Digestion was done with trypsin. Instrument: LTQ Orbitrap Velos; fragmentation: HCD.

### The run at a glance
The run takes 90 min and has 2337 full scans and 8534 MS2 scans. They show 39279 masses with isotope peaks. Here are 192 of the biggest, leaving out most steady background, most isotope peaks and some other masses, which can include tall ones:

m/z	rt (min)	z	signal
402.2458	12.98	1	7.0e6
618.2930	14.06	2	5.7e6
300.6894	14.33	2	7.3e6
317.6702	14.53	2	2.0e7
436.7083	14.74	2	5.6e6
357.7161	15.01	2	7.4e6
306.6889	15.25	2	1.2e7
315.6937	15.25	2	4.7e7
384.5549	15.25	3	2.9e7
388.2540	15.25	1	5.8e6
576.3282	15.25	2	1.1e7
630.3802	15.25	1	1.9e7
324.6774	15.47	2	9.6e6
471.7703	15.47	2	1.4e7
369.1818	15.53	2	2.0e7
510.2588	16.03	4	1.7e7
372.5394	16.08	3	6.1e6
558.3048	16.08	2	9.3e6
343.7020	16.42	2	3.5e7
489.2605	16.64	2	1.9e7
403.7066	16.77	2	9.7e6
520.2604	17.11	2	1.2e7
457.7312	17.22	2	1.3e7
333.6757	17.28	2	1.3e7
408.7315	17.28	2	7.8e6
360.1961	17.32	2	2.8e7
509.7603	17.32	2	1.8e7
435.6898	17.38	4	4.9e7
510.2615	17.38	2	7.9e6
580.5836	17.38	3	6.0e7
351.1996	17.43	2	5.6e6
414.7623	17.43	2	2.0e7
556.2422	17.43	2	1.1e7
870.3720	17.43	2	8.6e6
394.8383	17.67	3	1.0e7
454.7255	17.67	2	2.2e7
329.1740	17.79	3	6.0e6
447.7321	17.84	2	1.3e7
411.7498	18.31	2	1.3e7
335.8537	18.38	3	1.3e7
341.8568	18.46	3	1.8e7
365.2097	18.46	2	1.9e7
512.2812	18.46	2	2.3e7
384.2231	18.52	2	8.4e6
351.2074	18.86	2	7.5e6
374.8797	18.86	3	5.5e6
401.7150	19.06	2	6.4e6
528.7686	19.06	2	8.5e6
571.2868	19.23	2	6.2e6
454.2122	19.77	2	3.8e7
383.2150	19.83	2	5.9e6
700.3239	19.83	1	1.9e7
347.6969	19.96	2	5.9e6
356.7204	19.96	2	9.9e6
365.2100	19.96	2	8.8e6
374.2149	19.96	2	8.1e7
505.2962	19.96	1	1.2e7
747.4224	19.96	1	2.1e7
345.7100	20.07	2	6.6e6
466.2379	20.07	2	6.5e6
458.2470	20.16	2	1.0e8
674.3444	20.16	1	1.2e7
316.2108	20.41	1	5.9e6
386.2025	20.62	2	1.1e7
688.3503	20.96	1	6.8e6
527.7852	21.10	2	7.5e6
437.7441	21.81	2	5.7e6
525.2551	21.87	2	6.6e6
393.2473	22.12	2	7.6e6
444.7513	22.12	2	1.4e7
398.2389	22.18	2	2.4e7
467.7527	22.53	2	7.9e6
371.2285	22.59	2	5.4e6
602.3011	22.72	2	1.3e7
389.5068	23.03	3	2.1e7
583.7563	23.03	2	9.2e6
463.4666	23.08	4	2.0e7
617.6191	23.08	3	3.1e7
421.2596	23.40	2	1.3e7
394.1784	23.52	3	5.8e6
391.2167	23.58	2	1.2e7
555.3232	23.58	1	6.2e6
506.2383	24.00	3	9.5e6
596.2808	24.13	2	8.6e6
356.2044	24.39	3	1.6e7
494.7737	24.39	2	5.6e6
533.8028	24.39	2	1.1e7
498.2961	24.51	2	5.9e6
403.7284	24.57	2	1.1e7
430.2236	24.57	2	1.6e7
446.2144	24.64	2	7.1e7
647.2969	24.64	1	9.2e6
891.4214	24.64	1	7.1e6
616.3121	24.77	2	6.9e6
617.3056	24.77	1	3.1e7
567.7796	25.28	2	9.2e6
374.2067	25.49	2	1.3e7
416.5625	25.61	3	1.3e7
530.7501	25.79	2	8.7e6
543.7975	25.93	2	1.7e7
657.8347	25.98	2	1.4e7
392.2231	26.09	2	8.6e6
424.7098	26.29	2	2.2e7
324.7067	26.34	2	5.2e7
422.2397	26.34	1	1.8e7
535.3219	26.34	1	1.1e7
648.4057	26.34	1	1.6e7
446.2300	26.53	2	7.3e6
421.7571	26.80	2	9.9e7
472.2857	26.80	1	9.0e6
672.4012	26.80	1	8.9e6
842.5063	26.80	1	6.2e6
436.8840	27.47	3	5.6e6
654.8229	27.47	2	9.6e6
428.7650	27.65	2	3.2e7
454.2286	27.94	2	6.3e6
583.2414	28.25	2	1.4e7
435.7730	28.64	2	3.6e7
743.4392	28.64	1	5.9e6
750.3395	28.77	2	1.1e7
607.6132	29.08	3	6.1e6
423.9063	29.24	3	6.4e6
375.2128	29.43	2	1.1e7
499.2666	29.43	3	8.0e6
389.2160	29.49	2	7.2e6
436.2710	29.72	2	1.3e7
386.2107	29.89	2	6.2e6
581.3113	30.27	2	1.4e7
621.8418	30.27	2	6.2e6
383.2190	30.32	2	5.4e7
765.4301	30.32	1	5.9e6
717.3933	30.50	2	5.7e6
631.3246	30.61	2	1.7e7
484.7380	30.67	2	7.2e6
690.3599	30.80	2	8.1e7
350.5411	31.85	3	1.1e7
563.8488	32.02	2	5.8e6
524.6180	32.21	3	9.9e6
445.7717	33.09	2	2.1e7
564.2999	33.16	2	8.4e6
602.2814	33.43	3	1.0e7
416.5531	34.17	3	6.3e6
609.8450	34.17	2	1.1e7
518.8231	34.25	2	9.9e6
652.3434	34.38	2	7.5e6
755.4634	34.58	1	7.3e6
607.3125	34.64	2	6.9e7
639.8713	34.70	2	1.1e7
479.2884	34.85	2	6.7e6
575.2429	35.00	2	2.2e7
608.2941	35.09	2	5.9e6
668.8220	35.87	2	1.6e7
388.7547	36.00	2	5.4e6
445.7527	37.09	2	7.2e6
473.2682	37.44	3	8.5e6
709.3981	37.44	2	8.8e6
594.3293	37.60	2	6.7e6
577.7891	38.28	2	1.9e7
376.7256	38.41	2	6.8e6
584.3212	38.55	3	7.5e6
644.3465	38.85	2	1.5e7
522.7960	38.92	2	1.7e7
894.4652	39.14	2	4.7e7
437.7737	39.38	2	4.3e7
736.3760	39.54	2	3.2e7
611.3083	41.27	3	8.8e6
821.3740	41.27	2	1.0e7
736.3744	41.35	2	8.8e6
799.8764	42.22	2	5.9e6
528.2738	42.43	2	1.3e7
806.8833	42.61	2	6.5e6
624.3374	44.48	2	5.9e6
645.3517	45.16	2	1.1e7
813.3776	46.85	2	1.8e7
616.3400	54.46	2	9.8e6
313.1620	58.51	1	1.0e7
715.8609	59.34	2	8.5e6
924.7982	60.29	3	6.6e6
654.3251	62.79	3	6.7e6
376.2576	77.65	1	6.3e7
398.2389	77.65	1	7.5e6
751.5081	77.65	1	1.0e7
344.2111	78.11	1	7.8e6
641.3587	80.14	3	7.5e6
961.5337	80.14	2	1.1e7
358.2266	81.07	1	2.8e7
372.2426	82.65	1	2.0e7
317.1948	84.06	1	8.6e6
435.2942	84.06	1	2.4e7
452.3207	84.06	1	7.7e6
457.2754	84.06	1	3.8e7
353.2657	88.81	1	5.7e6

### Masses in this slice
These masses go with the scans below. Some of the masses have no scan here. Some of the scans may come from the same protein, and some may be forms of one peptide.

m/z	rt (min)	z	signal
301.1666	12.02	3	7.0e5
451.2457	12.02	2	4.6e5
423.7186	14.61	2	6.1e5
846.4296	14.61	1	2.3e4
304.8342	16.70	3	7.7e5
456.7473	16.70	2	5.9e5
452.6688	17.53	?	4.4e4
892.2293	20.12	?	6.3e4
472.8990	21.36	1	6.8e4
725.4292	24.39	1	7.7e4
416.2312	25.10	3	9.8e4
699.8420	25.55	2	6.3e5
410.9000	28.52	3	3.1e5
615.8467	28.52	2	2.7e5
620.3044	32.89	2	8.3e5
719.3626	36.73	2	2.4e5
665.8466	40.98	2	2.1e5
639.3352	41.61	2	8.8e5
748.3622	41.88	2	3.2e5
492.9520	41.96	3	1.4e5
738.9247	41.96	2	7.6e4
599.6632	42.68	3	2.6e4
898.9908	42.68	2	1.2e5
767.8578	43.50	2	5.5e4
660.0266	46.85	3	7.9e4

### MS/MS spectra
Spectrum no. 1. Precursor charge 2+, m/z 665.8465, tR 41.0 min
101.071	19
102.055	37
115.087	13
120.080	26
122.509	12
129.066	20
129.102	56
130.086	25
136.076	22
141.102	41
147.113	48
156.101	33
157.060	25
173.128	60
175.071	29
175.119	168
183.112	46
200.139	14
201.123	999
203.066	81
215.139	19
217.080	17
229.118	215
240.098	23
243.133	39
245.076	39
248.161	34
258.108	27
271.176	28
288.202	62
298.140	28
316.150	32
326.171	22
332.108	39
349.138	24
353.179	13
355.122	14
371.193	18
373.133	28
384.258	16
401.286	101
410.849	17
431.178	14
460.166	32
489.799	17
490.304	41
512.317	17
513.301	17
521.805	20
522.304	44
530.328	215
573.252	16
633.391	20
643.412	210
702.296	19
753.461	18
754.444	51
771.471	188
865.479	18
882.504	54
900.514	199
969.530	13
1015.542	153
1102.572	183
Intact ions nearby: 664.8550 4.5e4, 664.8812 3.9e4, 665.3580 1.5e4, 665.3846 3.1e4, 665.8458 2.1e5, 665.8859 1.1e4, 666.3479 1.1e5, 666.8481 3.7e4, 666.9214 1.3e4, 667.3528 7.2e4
Matched peaks: y1 +R = 175.119; y2 +L = 288.202; y3 +L = 401.286; y4 +E = 530.328; y5 +I = 643.412; y6 +Q = 771.471; y7 +E = 900.514; y8 +D = 1015.542; y9 +S = 1102.572; b2 +DL = 229.118; b3 +S = 316.150; b4 +D = 431.178; y2-NH3 = 271.176; y3-NH3 = 384.258; y4-H2O = 512.317; y4-NH3 = 513.301; y6-H2O = 753.461; y6-NH3 = 754.444; y7-H2O = 882.504; b3-H2O = 298.140; a2 = 201.123; internal SD-CO = 175.071; internal SD = 203.066; internal IE-CO = 215.139; internal DE-CO = 217.080; internal EQ-H2O = 240.098; internal IE = 243.133; internal DE = 245.076; internal EQ = 258.108; internal SDE = 332.108; internal EQI-H2O = 353.179; internal DEQ-H2O = 355.122; internal EQI = 371.193; internal DEQ = 373.133; internal SDEQ = 460.166; imm Q = 101.071; imm E = 102.055
Best candidate: DLSDEQIELLR, 0.99

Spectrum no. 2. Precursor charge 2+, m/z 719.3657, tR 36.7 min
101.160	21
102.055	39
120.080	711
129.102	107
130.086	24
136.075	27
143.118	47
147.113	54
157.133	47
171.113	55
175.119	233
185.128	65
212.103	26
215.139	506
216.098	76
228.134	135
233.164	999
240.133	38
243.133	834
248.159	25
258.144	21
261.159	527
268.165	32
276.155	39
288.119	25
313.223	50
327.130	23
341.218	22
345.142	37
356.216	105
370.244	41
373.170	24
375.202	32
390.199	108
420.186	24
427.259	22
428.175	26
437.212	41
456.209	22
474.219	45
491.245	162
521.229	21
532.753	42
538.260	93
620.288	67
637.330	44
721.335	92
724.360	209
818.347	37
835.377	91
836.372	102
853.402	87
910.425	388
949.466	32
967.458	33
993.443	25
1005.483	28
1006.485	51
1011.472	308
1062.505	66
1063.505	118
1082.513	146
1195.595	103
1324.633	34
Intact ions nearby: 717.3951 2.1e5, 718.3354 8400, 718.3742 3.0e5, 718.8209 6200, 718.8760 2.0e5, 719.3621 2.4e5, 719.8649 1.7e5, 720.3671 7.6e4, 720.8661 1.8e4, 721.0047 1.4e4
Matched peaks: none made
Best candidate: unassigned

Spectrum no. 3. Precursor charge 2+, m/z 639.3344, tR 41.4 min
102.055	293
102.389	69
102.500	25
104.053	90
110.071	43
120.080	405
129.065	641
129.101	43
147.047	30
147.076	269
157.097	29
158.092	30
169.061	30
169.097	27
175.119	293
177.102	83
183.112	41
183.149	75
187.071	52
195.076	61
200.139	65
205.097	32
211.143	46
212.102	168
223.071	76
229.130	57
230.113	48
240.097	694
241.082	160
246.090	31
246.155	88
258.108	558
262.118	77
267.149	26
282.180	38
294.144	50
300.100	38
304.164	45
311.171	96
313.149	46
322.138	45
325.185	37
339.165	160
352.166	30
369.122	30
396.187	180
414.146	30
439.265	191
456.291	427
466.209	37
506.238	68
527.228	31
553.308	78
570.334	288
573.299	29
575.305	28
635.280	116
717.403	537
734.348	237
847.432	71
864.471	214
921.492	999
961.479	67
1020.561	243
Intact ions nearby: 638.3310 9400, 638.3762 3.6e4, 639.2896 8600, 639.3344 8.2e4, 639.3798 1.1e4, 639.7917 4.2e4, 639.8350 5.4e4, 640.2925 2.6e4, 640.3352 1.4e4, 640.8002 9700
Matched peaks: none made
Best candidate: none found

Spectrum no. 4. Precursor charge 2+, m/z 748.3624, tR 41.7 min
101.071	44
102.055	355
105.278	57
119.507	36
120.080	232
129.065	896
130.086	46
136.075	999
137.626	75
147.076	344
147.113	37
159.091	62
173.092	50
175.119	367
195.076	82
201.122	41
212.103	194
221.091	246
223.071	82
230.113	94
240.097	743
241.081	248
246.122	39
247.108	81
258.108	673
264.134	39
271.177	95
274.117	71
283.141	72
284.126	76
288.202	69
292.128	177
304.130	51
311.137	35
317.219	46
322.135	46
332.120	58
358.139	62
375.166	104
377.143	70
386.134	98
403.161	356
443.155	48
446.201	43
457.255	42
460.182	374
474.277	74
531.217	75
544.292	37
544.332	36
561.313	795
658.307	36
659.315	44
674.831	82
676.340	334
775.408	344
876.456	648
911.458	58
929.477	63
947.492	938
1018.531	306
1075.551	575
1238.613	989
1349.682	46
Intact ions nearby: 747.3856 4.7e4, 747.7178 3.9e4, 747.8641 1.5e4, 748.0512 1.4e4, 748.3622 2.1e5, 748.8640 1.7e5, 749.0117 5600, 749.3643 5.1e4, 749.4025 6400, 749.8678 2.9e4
Matched peaks: y1 +R = 175.119; y2 +L = 288.202; y3 +W = 474.277; y4 +S = 561.313; y5 +D = 676.340; y6 +V = 775.408; y7 +T = 876.456; y8 +A = 947.492; y9 +A = 1018.531; y10 +G = 1075.551; y11 +Y = 1238.613; b2 +EQ = 258.108; y2-NH3 = 271.177; y3-NH3 = 457.255; y4-NH3 = 544.292; y5-NH3 = 659.315; y8-H2O = 929.477; y12-H2O²⁺ = 674.831; b2-H2O = 240.097; b2-NH3 = 241.081; b3-H2O = 403.161; b4-H2O = 460.182; b5-H2O = 531.217; a1 = 102.055; a2 = 230.113; internal GA = 129.065; internal AT = 173.092; internal TV = 201.122; internal YG = 221.091; internal SW-CO = 246.122; internal QY-CO = 264.134; internal SW = 274.117; internal QY = 292.128; imm Q = 101.071; imm Y = 136.075; imm W = 159.091
Best candidate: EQYGAATVDSWLR, 0.99

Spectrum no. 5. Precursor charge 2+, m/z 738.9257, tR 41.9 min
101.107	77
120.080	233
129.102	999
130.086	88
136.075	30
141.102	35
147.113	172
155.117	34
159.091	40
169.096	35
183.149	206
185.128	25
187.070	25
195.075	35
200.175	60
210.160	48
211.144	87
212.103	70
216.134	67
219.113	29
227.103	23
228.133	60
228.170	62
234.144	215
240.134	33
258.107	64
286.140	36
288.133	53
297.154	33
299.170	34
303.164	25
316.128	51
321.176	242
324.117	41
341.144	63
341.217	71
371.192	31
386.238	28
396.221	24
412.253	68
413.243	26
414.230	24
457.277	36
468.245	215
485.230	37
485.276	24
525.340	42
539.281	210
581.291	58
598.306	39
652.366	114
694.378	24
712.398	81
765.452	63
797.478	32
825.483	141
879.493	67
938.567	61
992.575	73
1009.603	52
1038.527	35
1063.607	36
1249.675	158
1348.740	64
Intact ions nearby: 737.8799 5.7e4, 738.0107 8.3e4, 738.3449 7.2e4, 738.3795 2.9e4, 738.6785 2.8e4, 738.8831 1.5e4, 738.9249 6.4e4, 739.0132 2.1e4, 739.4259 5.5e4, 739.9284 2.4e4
Matched peaks: y1 +K = 147.113; y2 +S = 234.144; y3 +S = 321.176; y4 +F = 468.245; y5 +A = 539.281; y6 +L = 652.366; y7 +L = 765.452; y8 +N = 879.493; y9 +L = 992.575; y10 +A = 1063.607; y12 +GE = 1249.675; y13 +V = 1348.740; b2 +KV = 228.170; b4 +GE = 414.230; b5 +A = 485.276; b7 +LN = 712.398; b8 +L = 825.483; b8²⁺ = 413.243; b9 +L = 938.567; b10 +A = 1009.603; y1-H2O = 129.102; y1-NH3 = 130.086; y2-H2O = 216.134; y3-H2O = 303.164; b2-H2O = 210.160; b2-NH3 = 211.144; b4-H2O = 396.221; a1 = 101.107; a2 = 200.175; a4 = 386.238; a5 = 457.277; internal AL = 185.128; internal GE = 187.070; internal AF = 219.113; internal LN = 228.133; internal GEA = 258.107; internal VGE = 286.140; internal ALN = 299.170; internal LNL = 341.217; internal GEAL = 371.192; internal ALNL = 412.253; imm F = 120.080
Best candidate: KVGEALNLLAFSSK, 0.99

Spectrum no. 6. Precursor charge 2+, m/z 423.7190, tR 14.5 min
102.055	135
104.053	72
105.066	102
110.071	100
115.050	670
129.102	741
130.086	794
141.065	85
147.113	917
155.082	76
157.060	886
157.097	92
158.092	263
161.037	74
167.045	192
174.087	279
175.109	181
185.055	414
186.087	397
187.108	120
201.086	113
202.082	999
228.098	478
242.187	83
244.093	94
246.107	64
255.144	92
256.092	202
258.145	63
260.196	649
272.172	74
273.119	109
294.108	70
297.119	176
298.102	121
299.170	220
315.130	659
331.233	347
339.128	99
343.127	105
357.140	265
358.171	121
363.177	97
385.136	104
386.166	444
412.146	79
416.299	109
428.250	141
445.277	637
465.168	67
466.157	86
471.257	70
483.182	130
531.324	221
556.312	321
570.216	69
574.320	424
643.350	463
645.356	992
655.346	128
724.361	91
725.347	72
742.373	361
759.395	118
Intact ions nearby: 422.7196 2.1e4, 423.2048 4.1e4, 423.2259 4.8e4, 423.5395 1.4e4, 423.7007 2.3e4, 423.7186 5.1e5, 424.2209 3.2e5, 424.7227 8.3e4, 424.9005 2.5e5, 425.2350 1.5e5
Matched peaks: y1 +K = 147.113; y2 +L = 260.196; y3 +A = 331.233; y4 +N = 445.277; y5 +E = 574.320; y6 +A = 645.356; y7 +N = 759.395; b2 +SN = 202.082; b3 +A = 273.119; y1-H2O = 129.102; y1-NH3 = 130.086; y2-H2O = 242.187; y4-NH3 = 428.250; y5-H2O = 556.312; y7-NH3 = 742.373; b2-NH3 = 185.055; b3-NH3 = 256.092; b4-NH3 = 385.136; b6-NH3 = 570.216; a2 = 174.087; internal NA-CO = 158.092; internal NA = 186.087; internal AE = 201.086; internal EN = 244.093; internal NAE-H2O = 297.119; internal NAL = 299.170; internal NAE = 315.130; internal AENA = 386.166; imm E = 102.055
Best candidate: SNAENALK, 0.99

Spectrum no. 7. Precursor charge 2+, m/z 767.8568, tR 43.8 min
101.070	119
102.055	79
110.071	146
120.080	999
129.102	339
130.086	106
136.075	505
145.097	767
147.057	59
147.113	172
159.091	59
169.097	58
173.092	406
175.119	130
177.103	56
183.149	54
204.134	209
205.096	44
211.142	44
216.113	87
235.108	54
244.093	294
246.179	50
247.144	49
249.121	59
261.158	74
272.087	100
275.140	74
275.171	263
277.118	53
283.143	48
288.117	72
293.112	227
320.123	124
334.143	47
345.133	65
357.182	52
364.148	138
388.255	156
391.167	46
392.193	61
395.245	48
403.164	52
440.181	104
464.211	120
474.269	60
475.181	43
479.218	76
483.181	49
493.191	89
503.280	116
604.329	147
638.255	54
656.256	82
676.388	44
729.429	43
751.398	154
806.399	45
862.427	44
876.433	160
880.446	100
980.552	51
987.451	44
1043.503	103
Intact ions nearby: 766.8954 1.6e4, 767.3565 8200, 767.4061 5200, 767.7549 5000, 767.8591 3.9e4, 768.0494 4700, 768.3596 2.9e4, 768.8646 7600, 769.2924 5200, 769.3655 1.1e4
Matched peaks: y1 +K = 147.113; y2 +G = 204.134; y3 +A = 275.171; y4 +I = 388.255; y5 +D = 503.280; y6 +T = 604.329; y7 +F = 751.398; y8 +E = 880.446; y9 +Y = 1043.503; b2 +TA = 173.092; b3 +D = 288.117; y1-H2O = 129.102; y1-NH3 = 130.086; y8-H2O = 862.427; a2 = 145.097; internal GF-CO = 177.103; internal GF = 205.096; internal ADG = 244.093; internal FT = 249.121; internal EF = 277.118; internal YE = 293.112; internal DGF = 320.123; internal FTD = 364.148; internal FYE = 440.181; internal EFTD = 493.191; imm E = 102.055; imm F = 120.080; imm Y = 136.075
Best candidate: TADGFYEFTDIAGK, 0.99

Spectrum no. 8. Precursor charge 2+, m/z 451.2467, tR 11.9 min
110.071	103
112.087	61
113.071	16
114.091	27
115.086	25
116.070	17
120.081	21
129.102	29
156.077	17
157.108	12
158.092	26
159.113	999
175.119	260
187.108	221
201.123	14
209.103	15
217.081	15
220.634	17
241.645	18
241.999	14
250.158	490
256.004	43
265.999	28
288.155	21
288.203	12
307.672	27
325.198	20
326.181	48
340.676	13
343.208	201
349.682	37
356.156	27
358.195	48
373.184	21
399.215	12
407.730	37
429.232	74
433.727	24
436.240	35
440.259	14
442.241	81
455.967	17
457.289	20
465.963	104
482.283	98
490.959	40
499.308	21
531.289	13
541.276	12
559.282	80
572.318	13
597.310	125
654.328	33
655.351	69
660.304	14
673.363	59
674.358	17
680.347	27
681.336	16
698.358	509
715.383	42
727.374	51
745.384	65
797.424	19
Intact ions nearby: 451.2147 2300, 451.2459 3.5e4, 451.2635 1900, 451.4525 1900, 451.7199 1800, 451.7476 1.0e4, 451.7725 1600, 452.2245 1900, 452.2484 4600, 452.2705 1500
Matched peaks: y1 +R = 175.119; y3 +PA = 343.208; y4 +R = 499.308; y4²⁺ = 250.158; y5²⁺ +D = 307.672; y6 +T = 715.383; y6²⁺ = 358.195; y7²⁺ +V = 407.730; b2 +SV = 187.108; b3 +T = 288.155; b5 +DR = 559.282; b7 +PA = 727.374; y1-H2O = 157.108; y1-NH3 = 158.092; y3-H2O = 325.198; y3-NH3 = 326.181; y4-NH3 = 482.283; y4-NH3²⁺ = 241.645; y5-NH3 = 597.310; y6-NH3 = 698.358; y6-NH3²⁺ = 349.682; y7-NH3 = 797.424; y7-NH3²⁺ = 399.215; b5-H2O = 541.276; a2 = 159.113; a5 = 531.289; p-H2O²⁺ = 442.241; internal VT = 201.123; internal TD = 217.081; internal TDR = 373.184; imm R-NH3 = 112.087
Best candidate: SVTDRPAR, 0.99

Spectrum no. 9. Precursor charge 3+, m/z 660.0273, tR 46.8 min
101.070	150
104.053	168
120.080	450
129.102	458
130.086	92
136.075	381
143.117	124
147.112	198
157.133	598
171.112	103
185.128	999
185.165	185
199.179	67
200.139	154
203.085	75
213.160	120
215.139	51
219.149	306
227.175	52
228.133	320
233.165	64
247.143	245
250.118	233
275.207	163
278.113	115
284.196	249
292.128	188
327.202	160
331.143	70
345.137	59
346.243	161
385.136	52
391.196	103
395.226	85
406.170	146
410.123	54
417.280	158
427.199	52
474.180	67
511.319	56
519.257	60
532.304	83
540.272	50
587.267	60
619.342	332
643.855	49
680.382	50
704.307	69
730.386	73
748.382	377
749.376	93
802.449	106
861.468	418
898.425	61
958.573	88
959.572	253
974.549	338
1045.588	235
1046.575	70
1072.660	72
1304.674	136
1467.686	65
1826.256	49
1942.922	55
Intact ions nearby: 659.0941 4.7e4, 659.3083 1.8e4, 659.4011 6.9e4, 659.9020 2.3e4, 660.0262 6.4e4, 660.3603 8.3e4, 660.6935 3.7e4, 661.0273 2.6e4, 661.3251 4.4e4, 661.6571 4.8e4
Matched peaks: y1 +K = 147.112; y2 +K = 275.207; y3 +A = 346.243; y4 +A = 417.280; y5 +D = 532.304; y6 +S = 619.342; y7 +E = 748.382; y8 +L = 861.468; y9 +L = 974.549; y10 +A = 1045.588; y12 +QM = 1304.674; b2 +IA = 185.128; b3 +V = 284.196; b5 +LN = 511.319; b7 +YQ = 802.449; y1-H2O = 129.102; y1-NH3 = 130.086; a2 = 157.133; internal AV-CO = 143.117; internal AV = 171.112; internal VL-CO = 185.165; internal LL-CO = 199.179; internal AK = 200.139; internal MA = 203.085; internal VL = 213.160; internal LL = 227.175; internal LN = 228.133; internal NY-CO = 250.118; internal NY = 278.113; internal YQ = 292.128; internal VLN = 327.202; internal QMA = 331.143; internal SDAA = 345.137; internal LNY = 391.196; internal NYQ = 406.170; internal LNYQ = 519.257; imm Q = 101.070; imm M = 104.053; imm Y = 136.075
Best candidate: IAVLNYQMALLESDAAKK, 0.99

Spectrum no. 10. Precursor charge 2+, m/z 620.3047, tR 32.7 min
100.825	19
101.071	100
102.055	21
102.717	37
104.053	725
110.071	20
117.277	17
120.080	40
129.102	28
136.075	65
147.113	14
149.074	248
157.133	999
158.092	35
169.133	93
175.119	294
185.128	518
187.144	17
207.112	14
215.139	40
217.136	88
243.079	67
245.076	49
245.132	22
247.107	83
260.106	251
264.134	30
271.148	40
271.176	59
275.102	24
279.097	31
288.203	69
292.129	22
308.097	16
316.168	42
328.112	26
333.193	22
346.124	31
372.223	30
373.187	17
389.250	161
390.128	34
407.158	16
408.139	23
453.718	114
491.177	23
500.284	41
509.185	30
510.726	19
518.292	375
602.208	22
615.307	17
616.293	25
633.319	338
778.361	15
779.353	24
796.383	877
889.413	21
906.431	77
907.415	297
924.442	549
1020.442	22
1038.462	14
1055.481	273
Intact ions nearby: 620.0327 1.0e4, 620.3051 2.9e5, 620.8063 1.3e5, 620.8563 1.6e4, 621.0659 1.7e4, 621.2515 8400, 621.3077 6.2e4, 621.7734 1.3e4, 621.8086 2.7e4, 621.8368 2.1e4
Matched peaks: y1 +R = 175.119; y2 +L = 288.203; y3 +T = 389.250; y4 +E = 518.292; y5 +D = 633.319; y6 +Y = 796.383; y7 +Q = 924.442; y8 +M = 1055.481; b2 +AL = 185.128; b3 +M = 316.168; y1-NH3 = 158.092; y2-NH3 = 271.176; y3-NH3 = 372.223; y4-H2O = 500.284; y5-H2O = 615.307; y5-NH3 = 616.293; y6-NH3 = 779.353; y7-H2O = 906.431; y7-NH3 = 907.415; y7-H2O²⁺ = 453.718; y8-NH3 = 1038.462; a2 = 157.133; internal TL-CO = 187.144; internal TL = 215.139; internal LM-CO = 217.136; internal DE = 245.076; internal LM = 245.132; internal MQ = 260.106; internal QY-CO = 264.134; internal YD = 279.097; internal QY = 292.129; internal DET-H2O = 328.112; internal DET = 346.124; internal LMQ = 373.187; internal YDE-H2O = 390.128; internal QYD = 407.158; internal YDE = 408.139; internal YDET = 509.185; imm Q = 101.071; imm E = 102.055; imm M = 104.053; imm Y = 136.075
Best candidate: ALMQYDETLR, 0.99

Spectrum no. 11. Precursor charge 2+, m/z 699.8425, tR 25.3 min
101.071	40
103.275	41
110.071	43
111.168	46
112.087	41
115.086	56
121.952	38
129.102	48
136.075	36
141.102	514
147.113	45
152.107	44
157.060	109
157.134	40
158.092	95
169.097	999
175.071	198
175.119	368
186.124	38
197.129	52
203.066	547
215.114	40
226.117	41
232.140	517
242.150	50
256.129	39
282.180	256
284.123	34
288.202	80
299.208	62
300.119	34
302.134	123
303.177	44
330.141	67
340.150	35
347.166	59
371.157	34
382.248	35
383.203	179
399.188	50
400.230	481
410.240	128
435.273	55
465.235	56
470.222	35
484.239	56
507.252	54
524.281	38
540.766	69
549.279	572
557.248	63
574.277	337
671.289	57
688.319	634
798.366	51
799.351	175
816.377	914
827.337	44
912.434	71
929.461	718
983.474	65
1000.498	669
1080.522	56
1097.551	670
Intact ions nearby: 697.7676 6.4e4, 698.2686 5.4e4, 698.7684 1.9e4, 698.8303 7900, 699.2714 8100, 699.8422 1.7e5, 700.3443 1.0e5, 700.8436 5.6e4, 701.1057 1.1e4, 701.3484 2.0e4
Matched peaks: y1 +R = 175.119; y2 +Q = 303.177; y3 +P = 400.230; y4 +C[Propionamide] = 574.277; y5 +N = 688.319; y6 +Q = 816.377; y7 +L = 929.461; y7²⁺ = 465.235; y8 +A = 1000.498; y9 +P = 1097.551; y9²⁺ = 549.279; b2 +SD = 203.066; b3 +V = 302.134; b4 +P = 399.188; b5 +A = 470.222; y1-NH3 = 158.092; y3-NH3 = 383.203; y4-NH3 = 557.248; y5-NH3 = 671.289; y6-NH3 = 799.351; y7-NH3 = 912.434; y8-NH3 = 983.474; y9-NH3 = 1080.522; y9-NH3²⁺ = 540.766; b3-H2O = 284.123; a2 = 175.071; internal PA-CO = 141.102; internal PA = 169.097; internal VP = 197.129; internal PQ = 226.117; internal LQ = 242.150; internal PAL = 282.180; internal PALQ = 410.240; internal PALQN = 524.281; imm Q = 101.071; imm R-NH3 = 112.087
Best candidate: SDVPALQNC[Propionamide]PQR, 0.90

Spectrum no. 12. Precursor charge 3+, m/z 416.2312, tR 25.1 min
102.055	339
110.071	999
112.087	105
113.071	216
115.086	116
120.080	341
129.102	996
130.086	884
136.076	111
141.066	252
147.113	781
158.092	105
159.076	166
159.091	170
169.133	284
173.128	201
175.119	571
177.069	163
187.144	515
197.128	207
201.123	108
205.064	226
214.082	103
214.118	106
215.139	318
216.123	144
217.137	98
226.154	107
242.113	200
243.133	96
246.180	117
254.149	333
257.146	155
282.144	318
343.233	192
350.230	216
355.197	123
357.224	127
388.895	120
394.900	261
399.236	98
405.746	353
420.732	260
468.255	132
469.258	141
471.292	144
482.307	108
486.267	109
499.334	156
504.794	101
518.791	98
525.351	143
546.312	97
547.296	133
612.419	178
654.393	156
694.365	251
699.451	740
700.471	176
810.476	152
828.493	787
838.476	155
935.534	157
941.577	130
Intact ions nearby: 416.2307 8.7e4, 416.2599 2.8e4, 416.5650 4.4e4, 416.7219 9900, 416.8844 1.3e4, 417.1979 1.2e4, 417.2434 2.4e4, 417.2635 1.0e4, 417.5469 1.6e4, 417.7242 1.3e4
Matched peaks: y1 +K = 147.113; y2 +V = 246.180; y3 +P = 343.233; y4 +R = 499.334; y5 +L = 612.419; y6 +S = 699.451; y6²⁺ = 350.230; y7 +E = 828.493; y8 +I = 941.577; y8²⁺ = 471.292; b2 +M[Oxidation]G = 205.064; y1-H2O = 129.102; y1-NH3 = 130.086; y4-NH3 = 482.307; y7-H2O = 810.476; y7-H2O²⁺ = 405.746; b2-CH4SO = 141.066; b3-CH4SO = 242.113; b4-CH4SO = 355.197; a2 = 177.069; p-CH4SO³⁺ = 394.900; internal SLR = 357.224; internal ESLR = 486.267; imm E = 102.055; imm R-NH3 = 112.087
Best candidate: M[Oxidation]GTIESLRPVK, 0.99

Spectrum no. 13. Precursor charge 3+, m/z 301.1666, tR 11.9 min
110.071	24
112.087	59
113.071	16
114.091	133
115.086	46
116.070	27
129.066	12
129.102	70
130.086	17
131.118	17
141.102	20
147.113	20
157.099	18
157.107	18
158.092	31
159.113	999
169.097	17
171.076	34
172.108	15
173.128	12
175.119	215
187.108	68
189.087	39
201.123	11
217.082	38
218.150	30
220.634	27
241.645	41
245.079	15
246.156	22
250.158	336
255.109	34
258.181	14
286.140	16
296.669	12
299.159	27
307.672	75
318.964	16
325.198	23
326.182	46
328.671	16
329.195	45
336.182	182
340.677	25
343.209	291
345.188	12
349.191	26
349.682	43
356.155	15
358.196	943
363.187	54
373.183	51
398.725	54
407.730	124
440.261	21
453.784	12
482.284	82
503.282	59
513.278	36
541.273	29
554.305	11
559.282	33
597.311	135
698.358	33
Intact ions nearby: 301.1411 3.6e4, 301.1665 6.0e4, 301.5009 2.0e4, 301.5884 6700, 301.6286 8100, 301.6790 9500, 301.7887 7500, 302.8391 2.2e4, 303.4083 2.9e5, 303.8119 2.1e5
Same neutral mass as scan 8, at another charge and at about the same time. Shared peaks include that scan's b2, b5, y1, y3, y4²⁺, y5²⁺, y6²⁺ and y7²⁺.
Matched peaks: y1 +R = 175.119; y2 +A = 246.156; y3 +P = 343.209; y3²⁺ = 172.108; y4²⁺ +R = 250.158; y5²⁺ +D = 307.672; y6²⁺ +T = 358.196; y7²⁺ +V = 407.730; b2 +SV = 187.108; b5 +TDR = 559.282; b6²⁺ +P = 328.671; y1-H2O = 157.107; y1-NH3 = 158.092; y3-H2O = 325.198; y3-NH3 = 326.182; y4-NH3 = 482.284; y4-NH3²⁺ = 241.645; y5-NH3 = 597.311; y5-NH3²⁺ = 299.159; y6-NH3 = 698.358; y6-H2O²⁺ = 349.191; y6-NH3²⁺ = 349.682; y7-H2O²⁺ = 398.725; b2-H2O = 169.097; b5-H2O = 541.273; a2 = 159.113; internal VT-CO = 173.128; internal TD-CO = 189.087; internal VT = 201.123; internal TD = 217.082; internal TDR = 373.183; imm R-NH3 = 112.087
Best candidate: SVTDRPAR, 0.99

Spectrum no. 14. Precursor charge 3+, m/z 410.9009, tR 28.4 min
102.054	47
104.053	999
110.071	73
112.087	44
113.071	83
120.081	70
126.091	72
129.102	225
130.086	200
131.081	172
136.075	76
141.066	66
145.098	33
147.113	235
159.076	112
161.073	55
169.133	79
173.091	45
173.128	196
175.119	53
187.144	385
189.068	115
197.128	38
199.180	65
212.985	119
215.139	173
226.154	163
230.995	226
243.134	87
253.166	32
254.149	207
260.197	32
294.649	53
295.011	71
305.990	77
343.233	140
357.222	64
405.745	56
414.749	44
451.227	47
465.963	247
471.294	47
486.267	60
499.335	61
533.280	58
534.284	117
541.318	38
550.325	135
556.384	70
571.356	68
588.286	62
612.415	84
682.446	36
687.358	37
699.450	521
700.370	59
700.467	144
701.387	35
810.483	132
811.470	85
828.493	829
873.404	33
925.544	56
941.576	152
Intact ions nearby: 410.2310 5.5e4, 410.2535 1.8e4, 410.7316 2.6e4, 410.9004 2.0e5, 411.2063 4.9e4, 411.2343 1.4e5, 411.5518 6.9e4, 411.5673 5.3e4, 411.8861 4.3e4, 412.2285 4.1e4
Compared with scan 12, the neutral mass is about 15.99 Da lighter. Shared peaks include scan 12's y1, y3, y4, y5, y6, y7, y8 and y8²⁺. Moved by the same mass: scan 12's b2 to 189.068.
Matched peaks: y1 +K = 147.113; y3 +PV = 343.233; y4 +R = 499.335; y5 +L = 612.415; y6 +S = 699.450; y7 +E = 828.493; y7²⁺ = 414.749; y8 +I = 941.576; y8²⁺ = 471.294; y10²⁺ +GT = 550.325; b2 +MG = 189.068; y1-H2O = 129.102; y1-NH3 = 130.086; y7-H2O = 810.483; y7-NH3 = 811.470; y7-H2O²⁺ = 405.745; y10-H2O²⁺ = 541.318; b10-NH3²⁺ = 534.284; a2 = 161.073; internal GT-CO = 131.081; internal GT-H2O = 141.066; internal GT = 159.076; internal PV-CO = 169.133; internal TI-CO = 187.144; internal PV = 197.128; internal TI = 215.139; internal IE = 243.134; internal SLR = 357.222; internal ESLR = 486.267; imm E = 102.054; imm M = 104.053; imm R-NH3 = 112.087
Best candidate: MGTIESLRPVK, 0.99

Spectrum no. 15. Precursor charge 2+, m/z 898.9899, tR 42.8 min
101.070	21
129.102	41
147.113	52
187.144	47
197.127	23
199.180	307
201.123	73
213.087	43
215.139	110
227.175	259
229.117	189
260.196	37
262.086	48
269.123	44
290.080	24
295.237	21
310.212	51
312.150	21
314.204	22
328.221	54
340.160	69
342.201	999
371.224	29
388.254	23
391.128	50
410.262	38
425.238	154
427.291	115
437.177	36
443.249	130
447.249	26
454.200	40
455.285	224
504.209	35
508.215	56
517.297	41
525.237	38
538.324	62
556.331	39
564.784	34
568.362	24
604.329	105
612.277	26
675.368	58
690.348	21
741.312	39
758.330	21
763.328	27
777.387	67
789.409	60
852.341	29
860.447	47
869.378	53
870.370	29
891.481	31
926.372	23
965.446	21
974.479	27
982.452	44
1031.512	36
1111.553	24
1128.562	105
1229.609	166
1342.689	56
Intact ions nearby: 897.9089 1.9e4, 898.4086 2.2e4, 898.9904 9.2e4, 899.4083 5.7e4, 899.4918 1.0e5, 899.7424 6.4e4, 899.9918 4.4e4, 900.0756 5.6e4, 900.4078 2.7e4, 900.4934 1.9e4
Matched peaks: y1 +K = 147.113; y2 +L = 260.196; y3 +Q = 388.254; y4 +E = 517.297; y5 +S = 604.329; y6 +A = 675.368; y7 +N = 789.409; y8 +A = 860.447; y9 +N = 974.479; y10 +G = 1031.512; y11 +P = 1128.562; y11²⁺ = 564.784; y12 +T = 1229.609; y13 +L = 1342.689; b2 +LI = 227.175; b3 +D = 342.201; b4 +L = 455.285; y1-H2O = 129.102; y3-NH3 = 371.224; y15-NH3²⁺ = 777.387; a2 = 199.180; a3 = 314.204; a4 = 427.291; internal LT-CO = 187.144; internal LT-H2O = 197.127; internal ID-CO = 201.123; internal LT = 215.139; internal ID = 229.117; internal PGN = 269.123; internal LLT-H2O = 310.212; internal LLT = 328.221; internal PGNA = 340.160; internal DLLT = 443.249; internal PGNANA = 525.237; imm Q = 101.070
Best candidate: LIDLLTPGNANASEQLK, 0.99

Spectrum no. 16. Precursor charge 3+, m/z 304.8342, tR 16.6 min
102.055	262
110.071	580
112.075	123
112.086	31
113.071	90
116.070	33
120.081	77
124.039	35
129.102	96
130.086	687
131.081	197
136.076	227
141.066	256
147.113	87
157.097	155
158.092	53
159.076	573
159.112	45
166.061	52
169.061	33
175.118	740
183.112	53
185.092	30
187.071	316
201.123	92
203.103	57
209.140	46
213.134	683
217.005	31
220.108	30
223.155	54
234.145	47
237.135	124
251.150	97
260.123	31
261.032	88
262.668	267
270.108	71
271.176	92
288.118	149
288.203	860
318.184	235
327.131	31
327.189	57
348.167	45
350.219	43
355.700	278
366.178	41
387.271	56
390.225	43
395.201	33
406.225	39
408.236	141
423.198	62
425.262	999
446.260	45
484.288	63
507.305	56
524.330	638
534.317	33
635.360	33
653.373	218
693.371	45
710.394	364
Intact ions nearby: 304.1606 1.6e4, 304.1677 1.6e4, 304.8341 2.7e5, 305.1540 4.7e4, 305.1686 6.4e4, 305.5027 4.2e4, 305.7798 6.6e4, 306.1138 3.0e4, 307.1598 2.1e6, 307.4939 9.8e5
Matched peaks: y1 +R = 175.118; y2 +L = 288.203; y3 +H = 425.262; y3²⁺ = 213.134; y4 +V = 524.330; y4²⁺ = 262.668; y5 +E = 653.373; y5²⁺ = 327.189; y6 +G = 710.394; y6²⁺ = 355.700; y7²⁺ +T = 406.225; b2 +TT = 203.103; b3 +G = 260.123; y1-NH3 = 158.092; y2-NH3 = 271.176; y3-NH3 = 408.236; y4-NH3 = 507.305; y5-H2O = 635.360; y5-H2O²⁺ = 318.184; y6-NH3 = 693.371; b2-H2O = 185.092; internal TG-CO = 131.081; internal TG-H2O = 141.066; internal TG = 159.076; internal GE-H2O = 169.061; internal GE = 187.071; internal VH-CO = 209.140; internal HL-CO = 223.155; internal VH = 237.135; internal HL = 251.150; internal TGE-H2O = 270.108; internal TGE = 288.118; internal EVH-H2O = 348.167; internal VHL = 350.219; internal EVH = 366.178; internal GEVH = 423.198; imm E = 102.055; imm H = 110.071; imm R-NH3 = 112.086
Best candidate: TTGEVHLR, 0.99

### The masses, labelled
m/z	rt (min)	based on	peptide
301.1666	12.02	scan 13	SVTDRPAR
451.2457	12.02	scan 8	SVTDRPAR
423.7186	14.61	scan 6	SNAENALK
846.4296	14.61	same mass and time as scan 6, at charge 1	SNAENALK
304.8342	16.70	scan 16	TTGEVHLR
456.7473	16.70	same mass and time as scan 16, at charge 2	TTGEVHLR
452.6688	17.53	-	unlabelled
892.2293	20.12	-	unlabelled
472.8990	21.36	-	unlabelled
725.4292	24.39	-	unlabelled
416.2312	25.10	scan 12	M[Oxidation]GTIESLRPVK
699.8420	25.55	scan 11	SDVPALQNC[Propionamide]PQR
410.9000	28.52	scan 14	MGTIESLRPVK
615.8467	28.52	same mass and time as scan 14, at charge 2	MGTIESLRPVK
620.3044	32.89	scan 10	ALMQYDETLR
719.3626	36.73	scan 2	unlabelled
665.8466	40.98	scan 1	DLSDEQIELLR
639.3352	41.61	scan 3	unlabelled
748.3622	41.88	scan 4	EQYGAATVDSWLR
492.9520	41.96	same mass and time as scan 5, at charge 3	KVGEALNLLAFSSK
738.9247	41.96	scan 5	KVGEALNLLAFSSK
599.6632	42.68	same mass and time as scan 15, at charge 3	LIDLLTPGNANASEQLK
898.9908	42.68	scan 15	LIDLLTPGNANASEQLK
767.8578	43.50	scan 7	TADGFYEFTDIAGK
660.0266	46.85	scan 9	IAVLNYQMALLESDAAKK